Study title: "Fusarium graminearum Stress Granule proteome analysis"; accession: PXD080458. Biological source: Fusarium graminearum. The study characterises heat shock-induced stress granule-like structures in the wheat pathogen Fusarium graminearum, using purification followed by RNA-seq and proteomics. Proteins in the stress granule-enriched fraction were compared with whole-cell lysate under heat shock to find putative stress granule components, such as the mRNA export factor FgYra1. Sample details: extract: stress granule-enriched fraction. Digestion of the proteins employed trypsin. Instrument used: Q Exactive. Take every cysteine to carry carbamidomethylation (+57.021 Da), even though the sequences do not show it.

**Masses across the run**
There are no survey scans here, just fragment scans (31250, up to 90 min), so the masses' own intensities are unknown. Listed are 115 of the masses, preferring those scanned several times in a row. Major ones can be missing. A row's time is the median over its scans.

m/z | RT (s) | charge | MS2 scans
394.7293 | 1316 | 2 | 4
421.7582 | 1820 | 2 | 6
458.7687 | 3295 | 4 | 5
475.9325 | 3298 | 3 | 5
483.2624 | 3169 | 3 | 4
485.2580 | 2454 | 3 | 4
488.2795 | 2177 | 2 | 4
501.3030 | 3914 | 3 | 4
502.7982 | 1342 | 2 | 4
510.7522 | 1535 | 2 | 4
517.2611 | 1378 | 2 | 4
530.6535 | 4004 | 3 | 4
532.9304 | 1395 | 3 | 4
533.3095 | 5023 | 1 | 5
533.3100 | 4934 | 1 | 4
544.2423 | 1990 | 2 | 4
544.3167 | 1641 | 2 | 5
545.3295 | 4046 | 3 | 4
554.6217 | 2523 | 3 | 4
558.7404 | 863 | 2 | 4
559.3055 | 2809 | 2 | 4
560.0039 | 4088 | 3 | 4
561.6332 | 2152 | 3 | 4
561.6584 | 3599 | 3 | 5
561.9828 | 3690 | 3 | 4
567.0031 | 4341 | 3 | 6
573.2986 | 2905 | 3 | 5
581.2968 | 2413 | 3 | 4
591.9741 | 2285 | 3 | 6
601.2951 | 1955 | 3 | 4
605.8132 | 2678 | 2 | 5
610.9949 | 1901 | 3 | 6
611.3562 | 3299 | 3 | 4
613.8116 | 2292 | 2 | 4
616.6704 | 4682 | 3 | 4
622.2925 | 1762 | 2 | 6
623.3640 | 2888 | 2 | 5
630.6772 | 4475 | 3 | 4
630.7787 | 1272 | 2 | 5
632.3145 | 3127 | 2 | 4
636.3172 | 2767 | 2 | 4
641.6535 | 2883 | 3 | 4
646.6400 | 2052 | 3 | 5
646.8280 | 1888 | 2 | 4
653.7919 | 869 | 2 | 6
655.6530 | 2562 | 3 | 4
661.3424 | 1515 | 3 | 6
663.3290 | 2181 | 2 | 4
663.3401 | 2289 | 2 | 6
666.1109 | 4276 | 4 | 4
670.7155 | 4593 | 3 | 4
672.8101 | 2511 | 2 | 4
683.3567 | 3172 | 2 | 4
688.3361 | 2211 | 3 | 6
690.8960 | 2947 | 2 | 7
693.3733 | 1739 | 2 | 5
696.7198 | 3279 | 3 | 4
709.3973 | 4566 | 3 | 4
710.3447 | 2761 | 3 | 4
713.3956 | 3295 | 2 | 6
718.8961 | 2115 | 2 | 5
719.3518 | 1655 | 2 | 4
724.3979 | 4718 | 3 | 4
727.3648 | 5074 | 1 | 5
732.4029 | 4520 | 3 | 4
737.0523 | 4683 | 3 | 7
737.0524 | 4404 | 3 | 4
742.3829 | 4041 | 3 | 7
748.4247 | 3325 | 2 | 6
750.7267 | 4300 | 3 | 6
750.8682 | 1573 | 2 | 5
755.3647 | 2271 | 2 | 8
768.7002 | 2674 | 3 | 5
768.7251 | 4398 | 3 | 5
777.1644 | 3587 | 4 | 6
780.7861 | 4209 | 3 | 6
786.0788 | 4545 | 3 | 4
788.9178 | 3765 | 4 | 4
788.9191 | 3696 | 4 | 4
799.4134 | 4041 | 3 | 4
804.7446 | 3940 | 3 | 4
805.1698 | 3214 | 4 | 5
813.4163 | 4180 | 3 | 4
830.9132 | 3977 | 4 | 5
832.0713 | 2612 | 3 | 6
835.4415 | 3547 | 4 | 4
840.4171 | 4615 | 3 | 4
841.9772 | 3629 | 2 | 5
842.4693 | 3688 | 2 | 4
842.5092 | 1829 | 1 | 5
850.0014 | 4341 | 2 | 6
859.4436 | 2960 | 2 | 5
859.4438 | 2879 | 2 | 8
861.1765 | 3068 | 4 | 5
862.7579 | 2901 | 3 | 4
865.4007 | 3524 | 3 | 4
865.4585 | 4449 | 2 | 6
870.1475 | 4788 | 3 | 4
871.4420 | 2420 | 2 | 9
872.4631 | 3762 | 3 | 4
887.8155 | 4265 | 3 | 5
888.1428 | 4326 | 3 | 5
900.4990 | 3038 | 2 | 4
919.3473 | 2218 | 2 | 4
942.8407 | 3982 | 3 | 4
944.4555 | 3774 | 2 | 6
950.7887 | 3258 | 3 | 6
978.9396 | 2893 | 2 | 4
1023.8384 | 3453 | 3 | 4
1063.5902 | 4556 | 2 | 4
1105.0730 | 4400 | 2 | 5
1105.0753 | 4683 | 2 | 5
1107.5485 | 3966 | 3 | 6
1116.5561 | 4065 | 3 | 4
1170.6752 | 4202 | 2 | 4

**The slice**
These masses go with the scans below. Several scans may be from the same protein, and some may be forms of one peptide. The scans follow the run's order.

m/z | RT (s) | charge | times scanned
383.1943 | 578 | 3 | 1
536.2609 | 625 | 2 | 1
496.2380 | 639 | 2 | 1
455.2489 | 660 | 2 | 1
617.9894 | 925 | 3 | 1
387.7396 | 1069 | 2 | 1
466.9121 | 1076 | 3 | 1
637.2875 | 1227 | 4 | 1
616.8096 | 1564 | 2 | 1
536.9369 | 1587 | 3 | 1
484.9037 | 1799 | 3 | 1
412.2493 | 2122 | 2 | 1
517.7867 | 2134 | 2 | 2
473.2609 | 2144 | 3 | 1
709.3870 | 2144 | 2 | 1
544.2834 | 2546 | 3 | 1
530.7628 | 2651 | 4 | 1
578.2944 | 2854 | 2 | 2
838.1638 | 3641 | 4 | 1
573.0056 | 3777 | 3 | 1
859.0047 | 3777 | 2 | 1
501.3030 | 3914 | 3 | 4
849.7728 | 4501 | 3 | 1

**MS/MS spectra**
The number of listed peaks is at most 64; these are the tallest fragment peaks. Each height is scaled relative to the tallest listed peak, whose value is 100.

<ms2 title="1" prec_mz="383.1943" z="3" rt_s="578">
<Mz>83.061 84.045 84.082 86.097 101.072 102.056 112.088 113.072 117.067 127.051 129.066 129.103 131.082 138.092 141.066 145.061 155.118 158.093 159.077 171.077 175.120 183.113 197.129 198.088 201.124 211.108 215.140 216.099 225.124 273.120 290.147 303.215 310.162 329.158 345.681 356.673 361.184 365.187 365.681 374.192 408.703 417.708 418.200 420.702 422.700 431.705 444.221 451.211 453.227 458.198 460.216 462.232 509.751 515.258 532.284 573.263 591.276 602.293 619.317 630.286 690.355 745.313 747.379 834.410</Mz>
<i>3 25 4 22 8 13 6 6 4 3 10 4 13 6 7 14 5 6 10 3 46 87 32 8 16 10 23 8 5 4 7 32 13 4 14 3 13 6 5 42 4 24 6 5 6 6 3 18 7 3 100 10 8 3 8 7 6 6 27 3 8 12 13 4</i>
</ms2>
What it could be:
1. ELASGASNDKR - secure, 99%
Ions assigned:
- imm. E-H2O, 84.045
- imm. K-NH3, 84.082
- imm. L/I, 86.097
- a1, 102.056
- imm. R-NH3, 112.088
- y1-NH3, 158.093
- y1, 175.120
- internal ASG-H2O, 198.088
- a2, 215.140
- internal ASG, 216.099
- b2-H2O, 225.124
- internal ASN, 273.120
- y2, 303.215
- y5++, 310.162
- y6++, 345.681
- y7-H2O++, 365.187
- y7-NH3++, 365.681
- y7++, 374.192
- y8-H2O++, 408.703
- y8++, 417.708
- y9-H2O++, 444.221
- y9++, 453.227
- y4-NH3, 515.258
- y4, 532.284
- y5-NH3, 602.293
- y5, 619.317
- y6, 690.355
- y7, 747.379
- y8, 834.410

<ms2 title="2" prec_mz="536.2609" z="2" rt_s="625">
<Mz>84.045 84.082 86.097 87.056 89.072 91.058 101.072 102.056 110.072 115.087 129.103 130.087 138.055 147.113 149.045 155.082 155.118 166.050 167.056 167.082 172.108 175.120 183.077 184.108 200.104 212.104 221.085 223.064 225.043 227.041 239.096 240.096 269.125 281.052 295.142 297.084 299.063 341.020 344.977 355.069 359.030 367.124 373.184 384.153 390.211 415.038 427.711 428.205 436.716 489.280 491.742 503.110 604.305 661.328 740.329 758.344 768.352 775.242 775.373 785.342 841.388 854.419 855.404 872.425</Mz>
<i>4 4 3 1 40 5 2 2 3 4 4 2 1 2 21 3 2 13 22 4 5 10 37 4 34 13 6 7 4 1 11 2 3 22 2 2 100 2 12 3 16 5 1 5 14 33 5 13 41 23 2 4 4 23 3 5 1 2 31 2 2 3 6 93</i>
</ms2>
What it could be:
1. AQPNGDVSQR - secure, 99%
Ions assigned:
- imm. Q-NH3, 84.045
- imm. N, 87.056
- imm. Q, 101.072
- a2, 172.108
- y1, 175.120
- b2-NH3, 183.077
- internal PN-CO, 184.108
- b2, 200.104
- internal PN, 212.104
- internal PNG, 269.125
- y3-NH3, 373.184
- internal PNGD, 384.153
- y3, 390.211
- y8-H2O++, 427.711
- y8-NH3++, 428.205
- y8++, 436.716
- y4, 489.280
- y9-H2O++, 491.742
- y5, 604.305
- y6, 661.328
- y7-NH3, 758.344
- y7, 775.373
- y8-H2O, 854.419
- y8-NH3, 855.404
- y8, 872.425

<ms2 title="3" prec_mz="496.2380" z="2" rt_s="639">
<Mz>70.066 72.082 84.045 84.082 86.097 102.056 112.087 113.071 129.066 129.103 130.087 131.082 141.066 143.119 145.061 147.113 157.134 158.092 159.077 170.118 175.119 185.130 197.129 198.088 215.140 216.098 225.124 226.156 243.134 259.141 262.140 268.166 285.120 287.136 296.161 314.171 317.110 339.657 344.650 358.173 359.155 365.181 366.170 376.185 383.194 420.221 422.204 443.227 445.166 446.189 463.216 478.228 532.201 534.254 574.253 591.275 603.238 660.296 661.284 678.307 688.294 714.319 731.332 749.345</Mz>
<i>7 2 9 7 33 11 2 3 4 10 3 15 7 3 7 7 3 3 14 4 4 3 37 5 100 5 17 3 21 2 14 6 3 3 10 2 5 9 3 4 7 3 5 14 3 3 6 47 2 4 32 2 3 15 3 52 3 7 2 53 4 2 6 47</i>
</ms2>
Against scan 1, the neutral mass is about 156.10 Da lighter. Moved by the same mass: that scan's y2 to 147.113 (y1 here), y4 to 376.185 (y3 here), y5 to 463.216 (y4 here), y6 to 534.254 (y5 here), y7 to 591.275 (y6 here).
What it could be:
1. ELASGASNDK - secure, 99%
Ions assigned:
- imm. E-H2O, 84.045
- imm. K-NH3, 84.082
- imm. L/I, 86.097
- a1, 102.056
- internal GA, 129.066
- y1-H2O, 129.103
- y1-NH3, 130.087
- internal AS-CO, 131.082
- internal AS-H2O, 141.066
- internal SG, 145.061
- y1, 147.113
- internal LA-CO, 157.134
- internal AS, 159.077
- internal LA, 185.130
- internal ASG-H2O, 198.088
- a2, 215.140
- internal ASG, 216.098
- b2-H2O, 225.124
- b2, 243.134
- y2, 262.140
- y6-H2O++, 287.136
- b3-H2O, 296.161
- b3, 314.171
- internal SND, 317.110
- y7++, 339.657
- y3-H2O, 358.173
- y3-NH3, 359.155
- y8-H2O++, 366.170
- y3, 376.185
- b4-H2O, 383.194
- y4-NH3, 446.189
- y4, 463.216
- y5, 534.254
- y6-NH3, 574.253
- y6, 591.275
- y7-H2O, 660.296
- y7-NH3, 661.284
- y7, 678.307
- y8-H2O, 731.332
- y8, 749.345

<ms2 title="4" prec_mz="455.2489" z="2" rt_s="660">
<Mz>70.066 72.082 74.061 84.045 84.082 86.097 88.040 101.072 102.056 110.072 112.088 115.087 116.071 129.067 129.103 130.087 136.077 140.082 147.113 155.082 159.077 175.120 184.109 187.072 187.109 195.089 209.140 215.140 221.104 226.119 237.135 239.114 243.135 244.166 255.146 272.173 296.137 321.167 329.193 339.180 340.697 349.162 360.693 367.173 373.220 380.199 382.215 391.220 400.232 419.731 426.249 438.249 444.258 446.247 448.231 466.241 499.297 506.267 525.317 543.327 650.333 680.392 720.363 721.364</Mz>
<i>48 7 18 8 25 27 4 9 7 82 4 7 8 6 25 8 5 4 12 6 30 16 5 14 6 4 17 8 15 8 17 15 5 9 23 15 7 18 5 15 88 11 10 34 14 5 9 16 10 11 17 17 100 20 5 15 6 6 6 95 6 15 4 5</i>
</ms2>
What it could be:
1. AGTHVATPR - secure, 99%
Ions assigned:
- imm. P, 70.066
- imm. V, 72.082
- imm. T, 74.061
- a2, 101.072
- imm. H, 110.072
- imm. R-NH3, 112.088
- b2, 129.067
- internal GT, 159.077
- y1, 175.120
- internal HV-CO, 209.140
- internal TH-H2O, 221.104
- internal HV, 237.135
- internal TH, 239.114
- y2-NH3, 255.146
- y2, 272.173
- internal GTH, 296.137
- a4, 339.180
- y6++, 340.697
- b4-H2O, 349.162
- b4, 367.173
- y3, 373.220
- y7-H2O++, 382.215
- y7++, 391.220
- y8++, 419.731
- y4-H2O, 426.249
- a5, 438.249
- y4, 444.258
- parent-H2O++, 446.247
- b5-H2O, 448.231
- b5, 466.241
- y5-H2O, 525.317
- y5, 543.327
- y6, 680.392

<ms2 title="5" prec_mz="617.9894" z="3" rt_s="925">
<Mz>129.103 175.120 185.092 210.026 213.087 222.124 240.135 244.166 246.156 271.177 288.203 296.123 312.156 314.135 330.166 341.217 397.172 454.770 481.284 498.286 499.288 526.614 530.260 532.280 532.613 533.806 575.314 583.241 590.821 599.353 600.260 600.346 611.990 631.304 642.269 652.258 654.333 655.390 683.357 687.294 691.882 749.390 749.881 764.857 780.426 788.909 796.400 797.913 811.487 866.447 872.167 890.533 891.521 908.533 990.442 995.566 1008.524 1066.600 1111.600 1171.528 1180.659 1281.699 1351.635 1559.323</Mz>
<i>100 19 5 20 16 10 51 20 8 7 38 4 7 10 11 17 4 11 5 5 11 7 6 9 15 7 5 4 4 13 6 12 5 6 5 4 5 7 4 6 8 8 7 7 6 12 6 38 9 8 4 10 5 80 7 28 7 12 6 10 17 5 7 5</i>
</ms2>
What it could be:
1. EKPDTTNASPGVRPGTPK - secure, 99%
Ions assigned:
- y1-H2O, 129.103
- internal SP, 185.092
- internal PD, 213.087
- b2-H2O, 240.135
- y2, 244.166
- internal PDT-H2O, 296.123
- internal PDT, 314.135
- y9++, 454.770
- y5-H2O, 481.284
- y10++, 498.286
- y5, 499.288
- y16+++, 532.280
- y16+++ M+1, 532.613
- y11++, 533.806
- y12++, 590.821
- internal PDTTNA, 600.260
- parent-H2O+++, 611.990
- y6, 655.390
- y14-NH3++, 683.357
- y14++, 691.882
- y15++, 749.390
- y16-H2O++, 788.909
- b16-NH3++, 796.400
- y16++, 797.913
- y8, 811.487
- y9-H2O, 890.533
- y9, 908.533
- y10, 995.566
- y11, 1066.600
- y12, 1180.659
- y13, 1281.699

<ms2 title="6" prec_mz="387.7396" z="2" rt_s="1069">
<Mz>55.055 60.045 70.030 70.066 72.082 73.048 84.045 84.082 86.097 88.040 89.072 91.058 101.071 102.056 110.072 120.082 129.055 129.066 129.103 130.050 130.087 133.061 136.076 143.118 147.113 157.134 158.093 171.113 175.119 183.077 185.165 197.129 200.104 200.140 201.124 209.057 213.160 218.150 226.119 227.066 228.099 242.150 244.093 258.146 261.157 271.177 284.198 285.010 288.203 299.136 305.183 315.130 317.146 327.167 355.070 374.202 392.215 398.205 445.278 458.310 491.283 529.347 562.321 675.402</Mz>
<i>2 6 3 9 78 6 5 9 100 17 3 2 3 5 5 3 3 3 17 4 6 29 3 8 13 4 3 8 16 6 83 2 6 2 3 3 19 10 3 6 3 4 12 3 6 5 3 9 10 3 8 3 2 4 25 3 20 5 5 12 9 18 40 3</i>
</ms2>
What it could be:
1. VIAVSSAK - secure, 99%
Ions assigned:
- imm. S, 60.045
- imm. V, 72.082
- imm. K-NH3, 84.082
- imm. L/I, 86.097
- y1-H2O, 129.103
- y1-NH3, 130.087
- internal AV-CO, 143.118
- y1, 147.113
- internal AV, 171.113
- a2, 185.165
- y2-H2O, 200.140
- y2-NH3, 201.124
- b2, 213.160
- y2, 218.150
- internal AVS, 258.146
- b3, 284.198
- y3, 305.183
- y4-H2O, 374.202
- y4, 392.215
- y5, 491.283
- y6, 562.321
- y7, 675.402

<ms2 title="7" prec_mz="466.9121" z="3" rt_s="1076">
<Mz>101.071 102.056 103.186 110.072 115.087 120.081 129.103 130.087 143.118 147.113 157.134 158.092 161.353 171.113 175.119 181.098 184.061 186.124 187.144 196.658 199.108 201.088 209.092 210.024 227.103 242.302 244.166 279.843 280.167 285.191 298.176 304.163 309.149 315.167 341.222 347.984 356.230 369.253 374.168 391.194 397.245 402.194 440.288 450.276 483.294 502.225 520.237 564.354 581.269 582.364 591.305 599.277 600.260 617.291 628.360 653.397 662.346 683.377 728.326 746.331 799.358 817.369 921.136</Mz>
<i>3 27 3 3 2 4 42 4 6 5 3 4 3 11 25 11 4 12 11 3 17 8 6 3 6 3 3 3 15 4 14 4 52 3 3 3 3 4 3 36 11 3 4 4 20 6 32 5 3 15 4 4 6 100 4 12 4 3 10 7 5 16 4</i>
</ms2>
What it could be:
1. GKPTVVAEPESER - secure, 98%
Ions assigned:
- imm. E, 102.056
- internal VA-CO, 143.118
- y1-NH3, 158.092
- internal VA, 171.113
- y1, 175.119
- internal PT-H2O, 181.098
- b2, 186.124
- internal PT, 199.108
- internal AE, 201.088
- internal EP-H2O, 209.092
- internal EP, 227.103
- internal PTV-H2O, 280.167
- internal PTV, 298.176
- y2, 304.163
- y5++, 309.149
- y3-NH3, 374.168
- y3, 391.194
- internal PTVV, 397.245
- b5, 483.294
- y4-H2O, 502.225
- y4, 520.237
- b6-H2O, 564.354
- b6, 582.364
- y5-H2O, 599.277
- y5-NH3, 600.260
- y5, 617.291
- b7, 653.397
- y12-H2O++, 662.346
- y6-H2O, 728.326
- y6, 746.331
- y7-H2O, 799.358
- y7, 817.369

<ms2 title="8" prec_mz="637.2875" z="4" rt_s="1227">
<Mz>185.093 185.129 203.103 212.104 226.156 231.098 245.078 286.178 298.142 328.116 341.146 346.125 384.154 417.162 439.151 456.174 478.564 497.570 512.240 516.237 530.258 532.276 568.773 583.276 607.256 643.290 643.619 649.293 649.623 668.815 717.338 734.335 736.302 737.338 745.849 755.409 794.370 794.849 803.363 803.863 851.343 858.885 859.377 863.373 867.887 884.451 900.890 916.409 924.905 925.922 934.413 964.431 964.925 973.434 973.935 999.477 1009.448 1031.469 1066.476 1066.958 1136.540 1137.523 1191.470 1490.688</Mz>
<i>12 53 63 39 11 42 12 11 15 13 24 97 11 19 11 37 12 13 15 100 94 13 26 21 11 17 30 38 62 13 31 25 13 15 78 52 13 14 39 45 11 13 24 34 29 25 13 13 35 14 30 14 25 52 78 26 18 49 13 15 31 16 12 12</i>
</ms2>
What it could be:
1. AITEDAPNEDGPAEHDEPKPNGDK - secure, 99%
Ions assigned:
- b2, 185.129
- internal TE-CO, 203.103
- internal PN, 212.104
- internal PK, 226.156
- internal TE, 231.098
- internal ED, 245.078
- b3, 286.178
- internal PAE, 298.142
- internal TED-H2O, 328.116
- internal PNE, 341.146
- internal TED, 346.125
- internal PNGD, 384.154
- internal TEDA, 417.162
- internal PNED, 456.174
- y13+++, 478.564
- y14+++, 497.570
- b5-H2O, 512.240
- y5, 530.258
- y10++, 568.773
- b6-H2O, 583.276
- y18+++, 649.293
- y18+++ M+1, 649.623
- y12++, 668.815
- y13++, 717.338
- y14-NH3++, 737.338
- y14++, 745.849
- y7, 755.409
- b8-H2O, 794.370
- y15-NH3++, 794.849
- y15++, 803.363
- y15++ M+1, 803.863
- y16-H2O++, 858.885
- y16-NH3++, 859.377
- y16++, 867.887
- y8, 884.451
- y17++, 924.905
- y18-H2O++, 964.431
- y18-NH3++, 964.925
- y18++, 973.434
- y18++ M+1, 973.935
- y9, 999.477
- y20++, 1066.476
- y10, 1136.540
- y14, 1490.688

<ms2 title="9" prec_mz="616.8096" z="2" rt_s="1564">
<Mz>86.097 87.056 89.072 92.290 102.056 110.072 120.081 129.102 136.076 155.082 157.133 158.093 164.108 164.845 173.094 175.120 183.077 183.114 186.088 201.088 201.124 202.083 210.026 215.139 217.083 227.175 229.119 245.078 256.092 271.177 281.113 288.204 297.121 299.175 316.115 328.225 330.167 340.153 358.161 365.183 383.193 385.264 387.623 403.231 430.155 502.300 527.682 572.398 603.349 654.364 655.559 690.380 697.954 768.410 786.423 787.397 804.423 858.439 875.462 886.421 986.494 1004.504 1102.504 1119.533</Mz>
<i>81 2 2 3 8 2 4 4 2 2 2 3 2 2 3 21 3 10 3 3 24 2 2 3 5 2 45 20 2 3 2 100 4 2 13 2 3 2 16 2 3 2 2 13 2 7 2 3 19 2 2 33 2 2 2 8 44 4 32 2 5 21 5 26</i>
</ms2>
What it could be:
1. IDEANSTVDIR - secure, 99%
Ions assigned:
- imm. L/I, 86.097
- imm. N, 87.056
- imm. E, 102.056
- y1-NH3, 158.093
- internal EA-CO, 173.094
- y1, 175.120
- internal EA-H2O, 183.077
- internal AN, 186.088
- internal EA, 201.088
- a2, 201.124
- internal NS, 202.083
- internal DE-CO, 217.083
- b2, 229.119
- internal DE, 245.078
- y2-NH3, 271.177
- y2, 288.204
- internal DEA, 316.115
- a3, 330.167
- b3-H2O, 340.153
- b3, 358.161
- y3, 403.231
- internal DEAN, 430.155
- y4, 502.300
- y5, 603.349
- y6, 690.380
- y7-NH3, 787.397
- y7, 804.423
- y8-NH3, 858.439
- y8, 875.462
- y9-H2O, 986.494
- y9, 1004.504
- y10-NH3, 1102.504
- y10, 1119.533

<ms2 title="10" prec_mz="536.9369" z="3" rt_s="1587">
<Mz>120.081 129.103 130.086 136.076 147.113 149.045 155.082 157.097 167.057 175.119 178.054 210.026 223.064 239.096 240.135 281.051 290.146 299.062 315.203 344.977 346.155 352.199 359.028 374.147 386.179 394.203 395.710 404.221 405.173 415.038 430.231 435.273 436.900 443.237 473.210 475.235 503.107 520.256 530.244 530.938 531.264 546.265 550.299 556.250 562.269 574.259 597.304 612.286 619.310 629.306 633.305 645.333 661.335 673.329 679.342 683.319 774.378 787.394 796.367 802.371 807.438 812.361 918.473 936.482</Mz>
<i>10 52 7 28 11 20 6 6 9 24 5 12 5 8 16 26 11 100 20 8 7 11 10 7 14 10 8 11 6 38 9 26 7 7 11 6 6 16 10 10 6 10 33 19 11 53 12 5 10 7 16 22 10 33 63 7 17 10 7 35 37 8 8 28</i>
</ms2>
What it could be:
1. RNDSTVEKEDFLR - secure, 99%
Ions assigned:
- imm. F, 120.081
- y1, 175.119
- b3, 386.179
- y6-NH3++, 395.710
- y6++, 404.221
- y3, 435.273
- b4, 473.210
- parent-H2O+++, 530.938
- parent-NH3+++, 531.264
- a5, 546.265
- y4, 550.299
- b5-H2O, 556.250
- b5, 574.259
- a6, 645.333
- y5-H2O, 661.335
- b6, 673.329
- y5, 679.342
- a7, 774.378
- b7, 802.371
- y6, 807.438
- y7-H2O, 918.473
- y7, 936.482

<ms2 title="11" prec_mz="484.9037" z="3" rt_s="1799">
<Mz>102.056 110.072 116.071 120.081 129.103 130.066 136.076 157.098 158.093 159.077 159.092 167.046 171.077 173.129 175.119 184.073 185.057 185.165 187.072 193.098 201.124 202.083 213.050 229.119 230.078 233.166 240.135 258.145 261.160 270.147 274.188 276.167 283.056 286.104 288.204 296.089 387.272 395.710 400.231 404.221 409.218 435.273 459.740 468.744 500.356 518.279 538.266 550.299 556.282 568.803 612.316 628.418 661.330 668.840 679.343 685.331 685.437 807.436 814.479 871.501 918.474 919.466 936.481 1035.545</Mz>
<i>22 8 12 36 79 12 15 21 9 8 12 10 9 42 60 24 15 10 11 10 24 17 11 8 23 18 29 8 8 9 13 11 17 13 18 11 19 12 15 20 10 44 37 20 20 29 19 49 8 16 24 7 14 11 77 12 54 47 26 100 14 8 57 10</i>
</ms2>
Against scan 10, the neutral mass is about 156.10 Da lighter. Shared peaks include that scan's y1, y3, y4, y5, y6, y6++ and y7. Shifted by that mass: scan 10's b3 to 230.078 (b2 here).
What it could be:
1. NDSTVEKEDFLR - secure, 99%
Ions assigned:
- imm. E, 102.056
- imm. F, 120.081
- y1-NH3, 158.093
- internal TV-CO, 173.129
- y1, 175.119
- internal TV, 201.124
- a2, 202.083
- b2-NH3, 213.050
- internal VE, 229.119
- b2, 230.078
- internal FL-CO, 233.166
- internal EK-H2O, 240.135
- internal EK, 258.145
- internal FL, 261.160
- y2, 288.204
- y6-NH3++, 395.710
- y6++, 404.221
- y3, 435.273
- y7-H2O++, 459.740
- y7++, 468.744
- y8++, 518.279
- y4, 550.299
- y9++, 568.803
- y10++, 612.316
- y5-H2O, 661.330
- y5, 679.343
- y6, 807.436
- y7-H2O, 918.474
- y7, 936.481
- y8, 1035.545
Probable co-eluting peptide: VGEGQILVR, 2+, precursor 485.79. Ions: b2 157.098, y2 274.188, y3 387.272, y4 500.356, y5 628.418, y6 685.437, y7 814.479, y8 871.501

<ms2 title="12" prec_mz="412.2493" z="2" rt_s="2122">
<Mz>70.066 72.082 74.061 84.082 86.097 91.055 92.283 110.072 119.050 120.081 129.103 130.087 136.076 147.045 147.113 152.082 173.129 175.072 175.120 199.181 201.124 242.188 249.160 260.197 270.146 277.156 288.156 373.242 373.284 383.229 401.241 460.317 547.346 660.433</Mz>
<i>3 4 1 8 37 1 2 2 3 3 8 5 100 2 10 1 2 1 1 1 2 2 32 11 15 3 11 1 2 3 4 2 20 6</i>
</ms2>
What it could be:
1. YLSSIIK - secure, 99%
Ions assigned:
- imm. K-NH3, 84.082
- imm. L/I, 86.097
- y1-H2O, 129.103
- y1-NH3, 130.087
- imm. Y, 136.076
- y1, 147.113
- internal LS-CO, 173.129
- internal SS, 175.072
- internal LS, 201.124
- y2-H2O, 242.188
- a2, 249.160
- y2, 260.197
- internal LSS-H2O, 270.146
- b2, 277.156
- internal LSS, 288.156
- y3, 373.284
- internal LSSI, 401.241
- y4, 460.317
- y5, 547.346
- y6, 660.433

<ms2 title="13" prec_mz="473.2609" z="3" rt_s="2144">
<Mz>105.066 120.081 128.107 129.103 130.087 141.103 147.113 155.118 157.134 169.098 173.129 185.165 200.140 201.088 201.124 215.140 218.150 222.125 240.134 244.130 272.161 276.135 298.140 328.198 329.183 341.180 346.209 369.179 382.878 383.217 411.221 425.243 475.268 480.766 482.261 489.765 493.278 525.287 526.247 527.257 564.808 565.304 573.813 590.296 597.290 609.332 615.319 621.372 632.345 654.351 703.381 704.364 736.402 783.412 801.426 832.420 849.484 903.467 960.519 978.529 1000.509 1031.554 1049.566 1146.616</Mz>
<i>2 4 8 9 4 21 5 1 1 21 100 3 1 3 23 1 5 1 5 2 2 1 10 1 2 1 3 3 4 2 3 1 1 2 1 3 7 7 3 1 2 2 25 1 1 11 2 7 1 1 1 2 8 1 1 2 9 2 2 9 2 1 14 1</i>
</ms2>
What it could be:
1. SIAPAELDKFQAK - secure, 99%
Ions assigned:
- imm. F, 120.081
- y1-H2O, 129.103
- y1-NH3, 130.087
- internal AP-CO, 141.103
- y1, 147.113
- internal AP, 169.098
- a2, 173.129
- y2-H2O, 200.140
- internal AE, 201.088
- b2, 201.124
- y2, 218.150
- internal APA, 240.134
- internal DK, 244.130
- b3, 272.161
- internal FQ, 276.135
- internal PAE, 298.140
- y3-H2O, 328.198
- y3-NH3, 329.183
- y3, 346.209
- internal APAE, 369.179
- y10+++, 382.878
- y7++, 425.243
- y4-H2O, 475.268
- y8-H2O++, 480.766
- y8++, 489.765
- y4, 493.278
- y9++, 525.287
- y10-H2O++, 564.808
- y10-NH3++, 565.304
- y10++, 573.813
- y11++, 609.332
- y5, 621.372
- internal PAELDK, 654.351
- y6, 736.402
- y7, 849.484
- y8-H2O, 960.519
- y8, 978.529
- y9-H2O, 1031.554
- y9, 1049.566
- y10, 1146.616

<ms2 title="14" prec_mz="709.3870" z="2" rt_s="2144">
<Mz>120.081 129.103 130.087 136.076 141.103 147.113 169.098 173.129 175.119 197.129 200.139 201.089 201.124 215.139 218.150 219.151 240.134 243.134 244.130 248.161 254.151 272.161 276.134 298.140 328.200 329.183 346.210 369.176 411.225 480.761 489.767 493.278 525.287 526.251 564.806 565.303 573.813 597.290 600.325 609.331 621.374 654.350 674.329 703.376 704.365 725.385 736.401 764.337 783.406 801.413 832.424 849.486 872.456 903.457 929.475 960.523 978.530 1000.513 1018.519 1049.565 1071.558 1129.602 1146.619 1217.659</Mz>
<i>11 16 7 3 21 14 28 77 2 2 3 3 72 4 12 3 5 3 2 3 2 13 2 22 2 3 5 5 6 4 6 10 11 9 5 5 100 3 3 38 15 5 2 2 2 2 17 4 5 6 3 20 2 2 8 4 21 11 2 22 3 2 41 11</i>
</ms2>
Same neutral mass as scan 13, at another charge and at about the same time. The peaks in common include scan 13's y7, y8, y8++, y9, y9++, y10, y10++ and y11++.
What it could be:
1. SIAPAELDKFQAK - secure, 99%
Ions assigned:
- imm. F, 120.081
- y1-H2O, 129.103
- y1-NH3, 130.087
- internal AP-CO, 141.103
- y1, 147.113
- internal AP, 169.098
- a2, 173.129
- y2-H2O, 200.139
- internal AE, 201.089
- b2, 201.124
- internal EL-CO, 215.139
- y2, 218.150
- y2 M+1, 219.151
- internal APA, 240.134
- internal EL, 243.134
- internal DK, 244.130
- b3-H2O, 254.151
- b3, 272.161
- internal FQ, 276.134
- internal PAE, 298.140
- y3-H2O, 328.200
- y3-NH3, 329.183
- y3, 346.210
- internal APAE, 369.176
- internal PAEL, 411.225
- y8-H2O++, 480.761
- y8++, 489.767
- y4, 493.278
- y9++, 525.287
- internal PAELD, 526.251
- y10-H2O++, 564.806
- y10-NH3++, 565.303
- y10++, 573.813
- y11-H2O++, 600.325
- y11++, 609.331
- y5, 621.374
- internal PAELDK, 654.350
- y6, 736.401
- y7, 849.486
- y8-H2O, 960.523
- y8, 978.530
- y9, 1049.565
- y10-NH3, 1129.602
- y10, 1146.619
- y11, 1217.659

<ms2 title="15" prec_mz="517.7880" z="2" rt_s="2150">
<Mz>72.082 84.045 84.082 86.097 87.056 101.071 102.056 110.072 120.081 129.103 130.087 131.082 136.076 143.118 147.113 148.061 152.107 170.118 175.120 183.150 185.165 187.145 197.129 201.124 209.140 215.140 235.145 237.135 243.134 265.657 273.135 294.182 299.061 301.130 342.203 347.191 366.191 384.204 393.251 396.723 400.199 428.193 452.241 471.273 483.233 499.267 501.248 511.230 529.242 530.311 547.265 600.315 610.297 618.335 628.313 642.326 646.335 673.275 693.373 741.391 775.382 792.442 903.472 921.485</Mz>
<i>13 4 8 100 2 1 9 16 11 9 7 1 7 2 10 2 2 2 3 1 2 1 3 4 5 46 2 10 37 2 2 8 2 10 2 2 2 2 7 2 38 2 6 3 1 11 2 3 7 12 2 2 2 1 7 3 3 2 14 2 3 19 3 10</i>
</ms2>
What it could be:
1. LEVYHVFK - secure, 99%
Ions assigned:
- imm. V, 72.082
- imm. E-H2O, 84.045
- imm. K-NH3, 84.082
- imm. L/I, 86.097
- imm. E, 102.056
- imm. H, 110.072
- imm. F, 120.081
- y1-H2O, 129.103
- y1-NH3, 130.087
- imm. Y, 136.076
- y1, 147.113
- internal HV-CO, 209.140
- a2, 215.140
- internal HV, 237.135
- b2, 243.134
- y4++, 265.657
- internal YH-CO, 273.135
- y2, 294.182
- internal YH, 301.130
- b3, 342.203
- y5++, 347.191
- internal HVF, 384.204
- y3, 393.251
- y6++, 396.723
- internal VYH, 400.199
- y7-H2O++, 452.241
- internal VYHV, 499.267
- internal EVYH, 529.242
- y4, 530.311
- internal YHVF, 547.265
- b5, 642.326
- y5, 693.373
- b6, 741.391
- y6, 792.442
- y7-H2O, 903.472
- y7, 921.485

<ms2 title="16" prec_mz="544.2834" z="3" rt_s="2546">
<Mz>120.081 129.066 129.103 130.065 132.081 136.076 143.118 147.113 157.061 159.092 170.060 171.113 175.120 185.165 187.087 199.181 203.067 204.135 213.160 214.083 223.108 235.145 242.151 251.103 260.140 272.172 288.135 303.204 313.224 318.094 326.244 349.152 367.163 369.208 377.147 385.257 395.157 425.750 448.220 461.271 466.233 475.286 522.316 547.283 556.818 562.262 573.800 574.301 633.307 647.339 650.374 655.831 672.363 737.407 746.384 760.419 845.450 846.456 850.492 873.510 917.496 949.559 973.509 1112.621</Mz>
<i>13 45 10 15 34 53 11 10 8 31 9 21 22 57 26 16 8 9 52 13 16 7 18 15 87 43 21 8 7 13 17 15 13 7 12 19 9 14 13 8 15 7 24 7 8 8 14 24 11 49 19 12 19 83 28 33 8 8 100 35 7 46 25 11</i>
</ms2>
What it could be:
1. TWGSSYVLSQHLPR - secure, 99%
Ions assigned:
- imm. Y, 136.076
- imm. W, 159.092
- y1, 175.120
- internal VL-CO, 185.165
- internal VL, 213.160
- internal SY-CO, 223.108
- internal SY, 251.103
- a2, 260.140
- y2, 272.172
- b2, 288.135
- y6++, 369.208
- y3, 385.257
- internal GSSY, 395.157
- y7++, 425.750
- y8++, 475.286
- y4, 522.316
- y9++, 556.818
- y5, 650.374
- y12++, 672.363
- y6, 737.407
- y7, 850.492
- y8, 949.559
- y9, 1112.621

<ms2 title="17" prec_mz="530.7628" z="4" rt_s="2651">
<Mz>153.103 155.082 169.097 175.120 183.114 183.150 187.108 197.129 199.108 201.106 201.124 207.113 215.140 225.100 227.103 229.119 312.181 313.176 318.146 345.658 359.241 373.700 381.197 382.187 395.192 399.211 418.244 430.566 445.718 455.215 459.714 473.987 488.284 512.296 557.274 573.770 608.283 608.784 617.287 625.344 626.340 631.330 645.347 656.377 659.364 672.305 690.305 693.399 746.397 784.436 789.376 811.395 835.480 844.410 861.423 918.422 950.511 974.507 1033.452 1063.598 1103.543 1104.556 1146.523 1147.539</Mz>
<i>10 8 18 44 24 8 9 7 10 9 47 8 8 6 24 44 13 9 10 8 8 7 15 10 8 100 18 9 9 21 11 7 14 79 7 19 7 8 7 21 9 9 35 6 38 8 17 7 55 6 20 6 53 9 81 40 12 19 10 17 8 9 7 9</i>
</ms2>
What it could be:
1. IDPGYKEDVEIDSFISHR - secure, 99%
Ions assigned:
- internal PG, 155.082
- y1, 175.120
- a2, 201.124
- internal SH, 225.100
- b2, 229.119
- y2, 312.181
- internal PGY, 318.146
- y6++, 373.700
- y3-H2O, 381.197
- y3-NH3, 382.187
- y3, 399.211
- b8++, 459.714
- y4, 512.296
- b10++, 573.770
- y5, 659.364
- y6, 746.397
- y7, 861.423
- b8, 918.422
- y8, 974.507
- y9, 1103.543
- y9 M+1, 1104.556

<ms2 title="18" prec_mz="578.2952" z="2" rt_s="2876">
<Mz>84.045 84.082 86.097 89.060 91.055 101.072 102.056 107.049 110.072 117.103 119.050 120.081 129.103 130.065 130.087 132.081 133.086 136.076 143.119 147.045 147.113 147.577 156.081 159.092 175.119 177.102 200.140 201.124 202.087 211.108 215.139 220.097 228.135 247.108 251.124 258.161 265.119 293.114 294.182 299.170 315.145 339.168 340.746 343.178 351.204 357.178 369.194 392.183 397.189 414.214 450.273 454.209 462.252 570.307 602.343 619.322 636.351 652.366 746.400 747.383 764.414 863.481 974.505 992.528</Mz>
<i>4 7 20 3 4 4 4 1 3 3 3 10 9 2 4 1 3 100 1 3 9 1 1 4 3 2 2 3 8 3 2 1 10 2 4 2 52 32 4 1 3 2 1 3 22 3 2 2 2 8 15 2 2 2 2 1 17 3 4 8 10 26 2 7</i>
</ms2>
What it could be:
1. YEVQWVGFK - secure, 99%
Ions assigned:
- imm. E-H2O, 84.045
- imm. K-NH3, 84.082
- imm. Q, 101.072
- imm. E, 102.056
- imm. F, 120.081
- y1-H2O, 129.103
- y1-NH3, 130.087
- imm. Y, 136.076
- y1, 147.113
- imm. W, 159.092
- internal VQ-CO, 200.140
- internal VQ, 228.135
- a2, 265.119
- b2, 293.114
- y2, 294.182
- internal QW, 315.145
- internal EVQ-H2O, 339.168
- internal WVG, 343.178
- y3, 351.204
- internal EVQ, 357.178
- b3, 392.183
- internal VQW, 414.214
- y4, 450.273
- y5-NH3, 619.322
- y5, 636.351
- y6-NH3, 747.383
- y6, 764.414
- y7, 863.481
- y8-H2O, 974.505
- y8, 992.528

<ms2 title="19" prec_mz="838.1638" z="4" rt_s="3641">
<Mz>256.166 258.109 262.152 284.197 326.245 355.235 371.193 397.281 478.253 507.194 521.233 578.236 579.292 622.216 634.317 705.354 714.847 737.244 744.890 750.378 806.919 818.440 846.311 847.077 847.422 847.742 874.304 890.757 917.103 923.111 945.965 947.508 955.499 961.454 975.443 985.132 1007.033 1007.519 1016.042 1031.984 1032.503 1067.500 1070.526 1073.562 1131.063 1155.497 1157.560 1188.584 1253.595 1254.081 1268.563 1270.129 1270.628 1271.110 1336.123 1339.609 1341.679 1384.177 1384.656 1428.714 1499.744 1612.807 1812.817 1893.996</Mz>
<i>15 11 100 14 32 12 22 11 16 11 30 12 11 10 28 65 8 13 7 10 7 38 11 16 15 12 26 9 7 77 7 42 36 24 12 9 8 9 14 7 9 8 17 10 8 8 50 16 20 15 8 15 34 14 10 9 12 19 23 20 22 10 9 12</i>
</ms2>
What it could be:
1. IVLAADPMYDDDHPALLASAISDHLALGSDSR - secure, 99%
Ions assigned:
- internal LAA, 256.166
- internal AAD, 258.109
- y2, 262.152
- internal VLA, 284.197
- b3, 326.245
- internal VLAA, 355.235
- internal LAAD, 371.193
- b4, 397.281
- y9++, 478.253
- internal DPMY, 507.194
- y5, 521.233
- internal PMYDD, 622.216
- y6, 634.317
- y7, 705.354
- internal PMYDDD, 737.244
- y15++, 750.378
- y16++, 806.919
- y8, 818.440
- y24+++, 847.077
- y25+++, 890.757
- y26+++, 923.111
- y19++, 947.508
- y9, 955.499
- y28+++, 985.132
- y20-H2O++, 1007.033
- y20-NH3++, 1007.519
- y20++, 1016.042
- y10, 1070.526
- y21++, 1073.562
- y22++, 1131.063
- y11, 1157.560
- y23++, 1188.584
- y12, 1270.628
- y13, 1341.679
- y14, 1428.714
- y15, 1499.744
- y19, 1893.996

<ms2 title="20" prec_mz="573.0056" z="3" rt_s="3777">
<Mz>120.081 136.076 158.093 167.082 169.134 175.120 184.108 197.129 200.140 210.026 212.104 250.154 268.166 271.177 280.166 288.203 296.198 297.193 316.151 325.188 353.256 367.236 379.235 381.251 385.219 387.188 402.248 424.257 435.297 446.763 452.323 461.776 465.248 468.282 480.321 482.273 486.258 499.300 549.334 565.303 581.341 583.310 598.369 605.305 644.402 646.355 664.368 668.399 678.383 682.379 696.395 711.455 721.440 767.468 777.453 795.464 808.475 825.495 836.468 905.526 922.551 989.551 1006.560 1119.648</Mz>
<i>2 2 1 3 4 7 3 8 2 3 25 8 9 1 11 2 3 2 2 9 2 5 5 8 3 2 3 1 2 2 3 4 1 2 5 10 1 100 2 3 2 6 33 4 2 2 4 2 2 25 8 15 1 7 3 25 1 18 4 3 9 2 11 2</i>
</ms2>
What it could be:
1. VPVALSDLPNIVPNLR - secure, 99%
Ions assigned:
- y1-NH3, 158.093
- a2, 169.134
- y1, 175.120
- internal PN-CO, 184.108
- b2, 197.129
- internal PN, 212.104
- y4++, 250.154
- internal PVA, 268.166
- y2-NH3, 271.177
- y2, 288.203
- b3, 296.198
- internal LSD, 316.151
- internal LPN, 325.188
- b4, 367.236
- internal PVAL, 381.251
- y3-NH3, 385.219
- internal ALSD, 387.188
- y3, 402.248
- internal PNIV, 424.257
- a5, 452.323
- y8++, 461.776
- internal PVALS, 468.282
- b5, 480.321
- y4-NH3, 482.273
- y4, 499.300
- y5-NH3, 581.341
- internal PVALSD, 583.310
- y5, 598.369
- b7-H2O, 664.368
- b7, 682.379
- y6, 711.455
- a8, 767.468
- b8-H2O, 777.453
- b8, 795.464
- y7-NH3, 808.475
- y7, 825.495
- y8-NH3, 905.526
- y8, 922.551
- b10, 1006.560
- b11, 1119.648

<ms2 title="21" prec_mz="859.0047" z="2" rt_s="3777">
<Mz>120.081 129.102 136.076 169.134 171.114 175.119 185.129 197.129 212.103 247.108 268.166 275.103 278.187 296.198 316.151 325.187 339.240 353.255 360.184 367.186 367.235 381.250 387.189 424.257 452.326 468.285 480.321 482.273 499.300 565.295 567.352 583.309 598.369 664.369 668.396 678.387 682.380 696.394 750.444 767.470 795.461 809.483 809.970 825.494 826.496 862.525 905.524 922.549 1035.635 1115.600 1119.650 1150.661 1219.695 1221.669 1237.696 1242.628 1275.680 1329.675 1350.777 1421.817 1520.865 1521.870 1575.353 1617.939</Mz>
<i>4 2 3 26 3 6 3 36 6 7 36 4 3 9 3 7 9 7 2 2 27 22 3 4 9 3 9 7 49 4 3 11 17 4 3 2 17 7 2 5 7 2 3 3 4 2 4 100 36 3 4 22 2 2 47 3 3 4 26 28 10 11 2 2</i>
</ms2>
The same neutral mass as scan 20, at another charge and at about the same time. The peaks in common include scan 20's b7, b8, b11, y1, y4, y5, y7 and y8.
What it could be:
1. VPVALSDLPNIVPNLR - secure, 99%
Ions assigned:
- a2, 169.134
- internal VA, 171.114
- y1, 175.119
- internal AL, 185.129
- b2, 197.129
- internal PN, 212.103
- internal PVA, 268.166
- b3-H2O, 278.187
- b3, 296.198
- internal LSD, 316.151
- internal LPN, 325.187
- a4, 339.240
- b4, 367.235
- internal PVAL, 381.250
- internal ALSD, 387.189
- internal PNIV, 424.257
- a5, 452.326
- internal PVALS, 468.285
- b5, 480.321
- y4-NH3, 482.273
- y4, 499.300
- b6, 567.352
- internal PVALSD, 583.309
- y5, 598.369
- b7-H2O, 664.369
- b7, 682.380
- a8, 767.470
- b8, 795.461
- y7, 825.494
- y8-NH3, 905.524
- y8, 922.549
- y9, 1035.635
- b11, 1119.650
- y10, 1150.661
- y11, 1237.696
- y12, 1350.777
- y13, 1421.817
- y15, 1617.939

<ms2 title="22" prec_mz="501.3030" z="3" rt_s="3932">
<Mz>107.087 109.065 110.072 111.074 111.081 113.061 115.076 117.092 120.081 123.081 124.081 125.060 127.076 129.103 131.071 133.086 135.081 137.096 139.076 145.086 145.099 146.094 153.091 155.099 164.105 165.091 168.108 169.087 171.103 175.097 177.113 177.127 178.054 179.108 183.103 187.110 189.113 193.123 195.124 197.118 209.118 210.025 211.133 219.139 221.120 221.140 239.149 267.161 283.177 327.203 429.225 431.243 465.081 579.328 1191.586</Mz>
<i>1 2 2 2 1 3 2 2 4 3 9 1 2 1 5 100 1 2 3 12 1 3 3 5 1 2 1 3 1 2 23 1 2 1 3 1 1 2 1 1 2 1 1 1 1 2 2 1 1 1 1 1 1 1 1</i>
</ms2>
What it could be: unknown

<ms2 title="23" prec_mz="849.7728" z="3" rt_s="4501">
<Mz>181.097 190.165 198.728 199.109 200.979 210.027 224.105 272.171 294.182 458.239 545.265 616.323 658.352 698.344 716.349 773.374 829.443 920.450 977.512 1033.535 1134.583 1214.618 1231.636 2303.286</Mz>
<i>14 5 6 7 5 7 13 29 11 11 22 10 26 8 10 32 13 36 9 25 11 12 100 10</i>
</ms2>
What it could be:
1. TGILDTDIFGPSVPTLFDLSGEPR - probable, 90%
Ions assigned:
- internal PT-H2O, 181.097
- internal PT, 199.109
- y2, 272.171
- y4, 458.239
- y5, 545.265
- y11++, 616.323
- y6, 658.352
- b7-H2O, 698.344
- b7, 716.349
- y7, 773.374
- b8, 829.443
- y8, 920.450
- b10, 1033.535
- y10, 1134.583
- y11-NH3, 1214.618
- y11, 1231.636

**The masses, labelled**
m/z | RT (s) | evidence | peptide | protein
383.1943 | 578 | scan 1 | ELASGASNDKR | Uncharacterized protein (A0A8H3JIA6)
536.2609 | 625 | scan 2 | AQPNGDVSQR | Uncharacterized protein (A0A8H3JIA6)
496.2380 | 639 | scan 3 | ELASGASNDK | Uncharacterized protein (A0A8H3JIA6)
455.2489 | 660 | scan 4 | AGTHVATPR | Uncharacterized protein (A0A8H3JIA6)
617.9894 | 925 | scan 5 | EKPDTTNASPGVRPGTPK | Uncharacterized protein (A0A8H3JIA6)
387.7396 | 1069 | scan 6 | VIAVSSAK | Uncharacterized protein (A0A8H3K2Z1)
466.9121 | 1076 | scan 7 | GKPTVVAEPESER | Uncharacterized protein (A0A8H3K2Z1)
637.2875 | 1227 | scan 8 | AITEDAPNEDGPAEHDEPKPNGDK | Uncharacterized protein (A0A8H3JIA6)
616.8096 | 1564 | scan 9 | IDEANSTVDIR | Uncharacterized protein (A0A8H3JIA6)
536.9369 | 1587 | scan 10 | RNDSTVEKEDFLR | Uncharacterized protein (A0A8H3JIA6)
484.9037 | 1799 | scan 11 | NDSTVEKEDFLR | Uncharacterized protein (A0A8H3JIA6)
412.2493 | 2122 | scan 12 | YLSSIIK | Rapid response to glucose protein 1 (A0A2H3GBQ9)
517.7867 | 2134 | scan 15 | LEVYHVFK | Uncharacterized protein (A0A8H3JIA6)
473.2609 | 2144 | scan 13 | SIAPAELDKFQAK | Uncharacterized protein (A0A8H3JIA6)
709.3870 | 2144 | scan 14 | SIAPAELDKFQAK | Uncharacterized protein (A0A8H3JIA6)
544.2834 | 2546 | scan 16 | TWGSSYVLSQHLPR | Rapid response to glucose protein 1 (A0A2H3GBQ9)
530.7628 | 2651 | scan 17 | IDPGYKEDVEIDSFISHR | Uncharacterized protein (A0A8H3JIA6)
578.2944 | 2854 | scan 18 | YEVQWVGFK | Uncharacterized protein (A0A8H3JIA6)
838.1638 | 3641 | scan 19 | IVLAADPMYDDDHPALLASAISDHLALGSDSR | Rapid response to glucose protein 1 (A0A2H3GBQ9)
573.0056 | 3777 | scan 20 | VPVALSDLPNIVPNLR | Rapid response to glucose protein 1 (A0A2H3GBQ9)
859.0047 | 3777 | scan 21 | VPVALSDLPNIVPNLR | Rapid response to glucose protein 1 (A0A2H3GBQ9)
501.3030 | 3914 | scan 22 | likely an ethoxylated polymer, one of a series 44.026 Da apart in neutral mass | -
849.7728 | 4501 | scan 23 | TGILDTDIFGPSVPTLFDLSGEPR | Uncharacterized protein (A0A8H3K2Z1)

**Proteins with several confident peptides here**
- Scans 1, 2, 3, 4, 5, 8, 9, 10, 11, 13, 14, 15, 17 and 18: 13 peptides of Uncharacterized protein (MDCFG202_LOCUS17437, A0A8H3JIA6, Gibberella zeae). These scans cover residues 37-63, 86-148, 188-195 and 208-253 of its 272 residues.
- Scans 6, 7 and 23: 3 peptides of Uncharacterized protein (MDCFG202_LOCUS142894, A0A8H3K2Z1, Gibberella zeae). These scans cover residues 53-60, 83-106 and 270-282 of its 302 residues.
- Scans 12, 16, 19, 20 and 21: 4 peptides of Rapid response to glucose protein 1 (FUG_LOCUS258014, A0A2H3GBQ9, Gibberella zeae). These scans cover residues 61-67, 133-146, 187-202 and 246-277 of its 355 residues.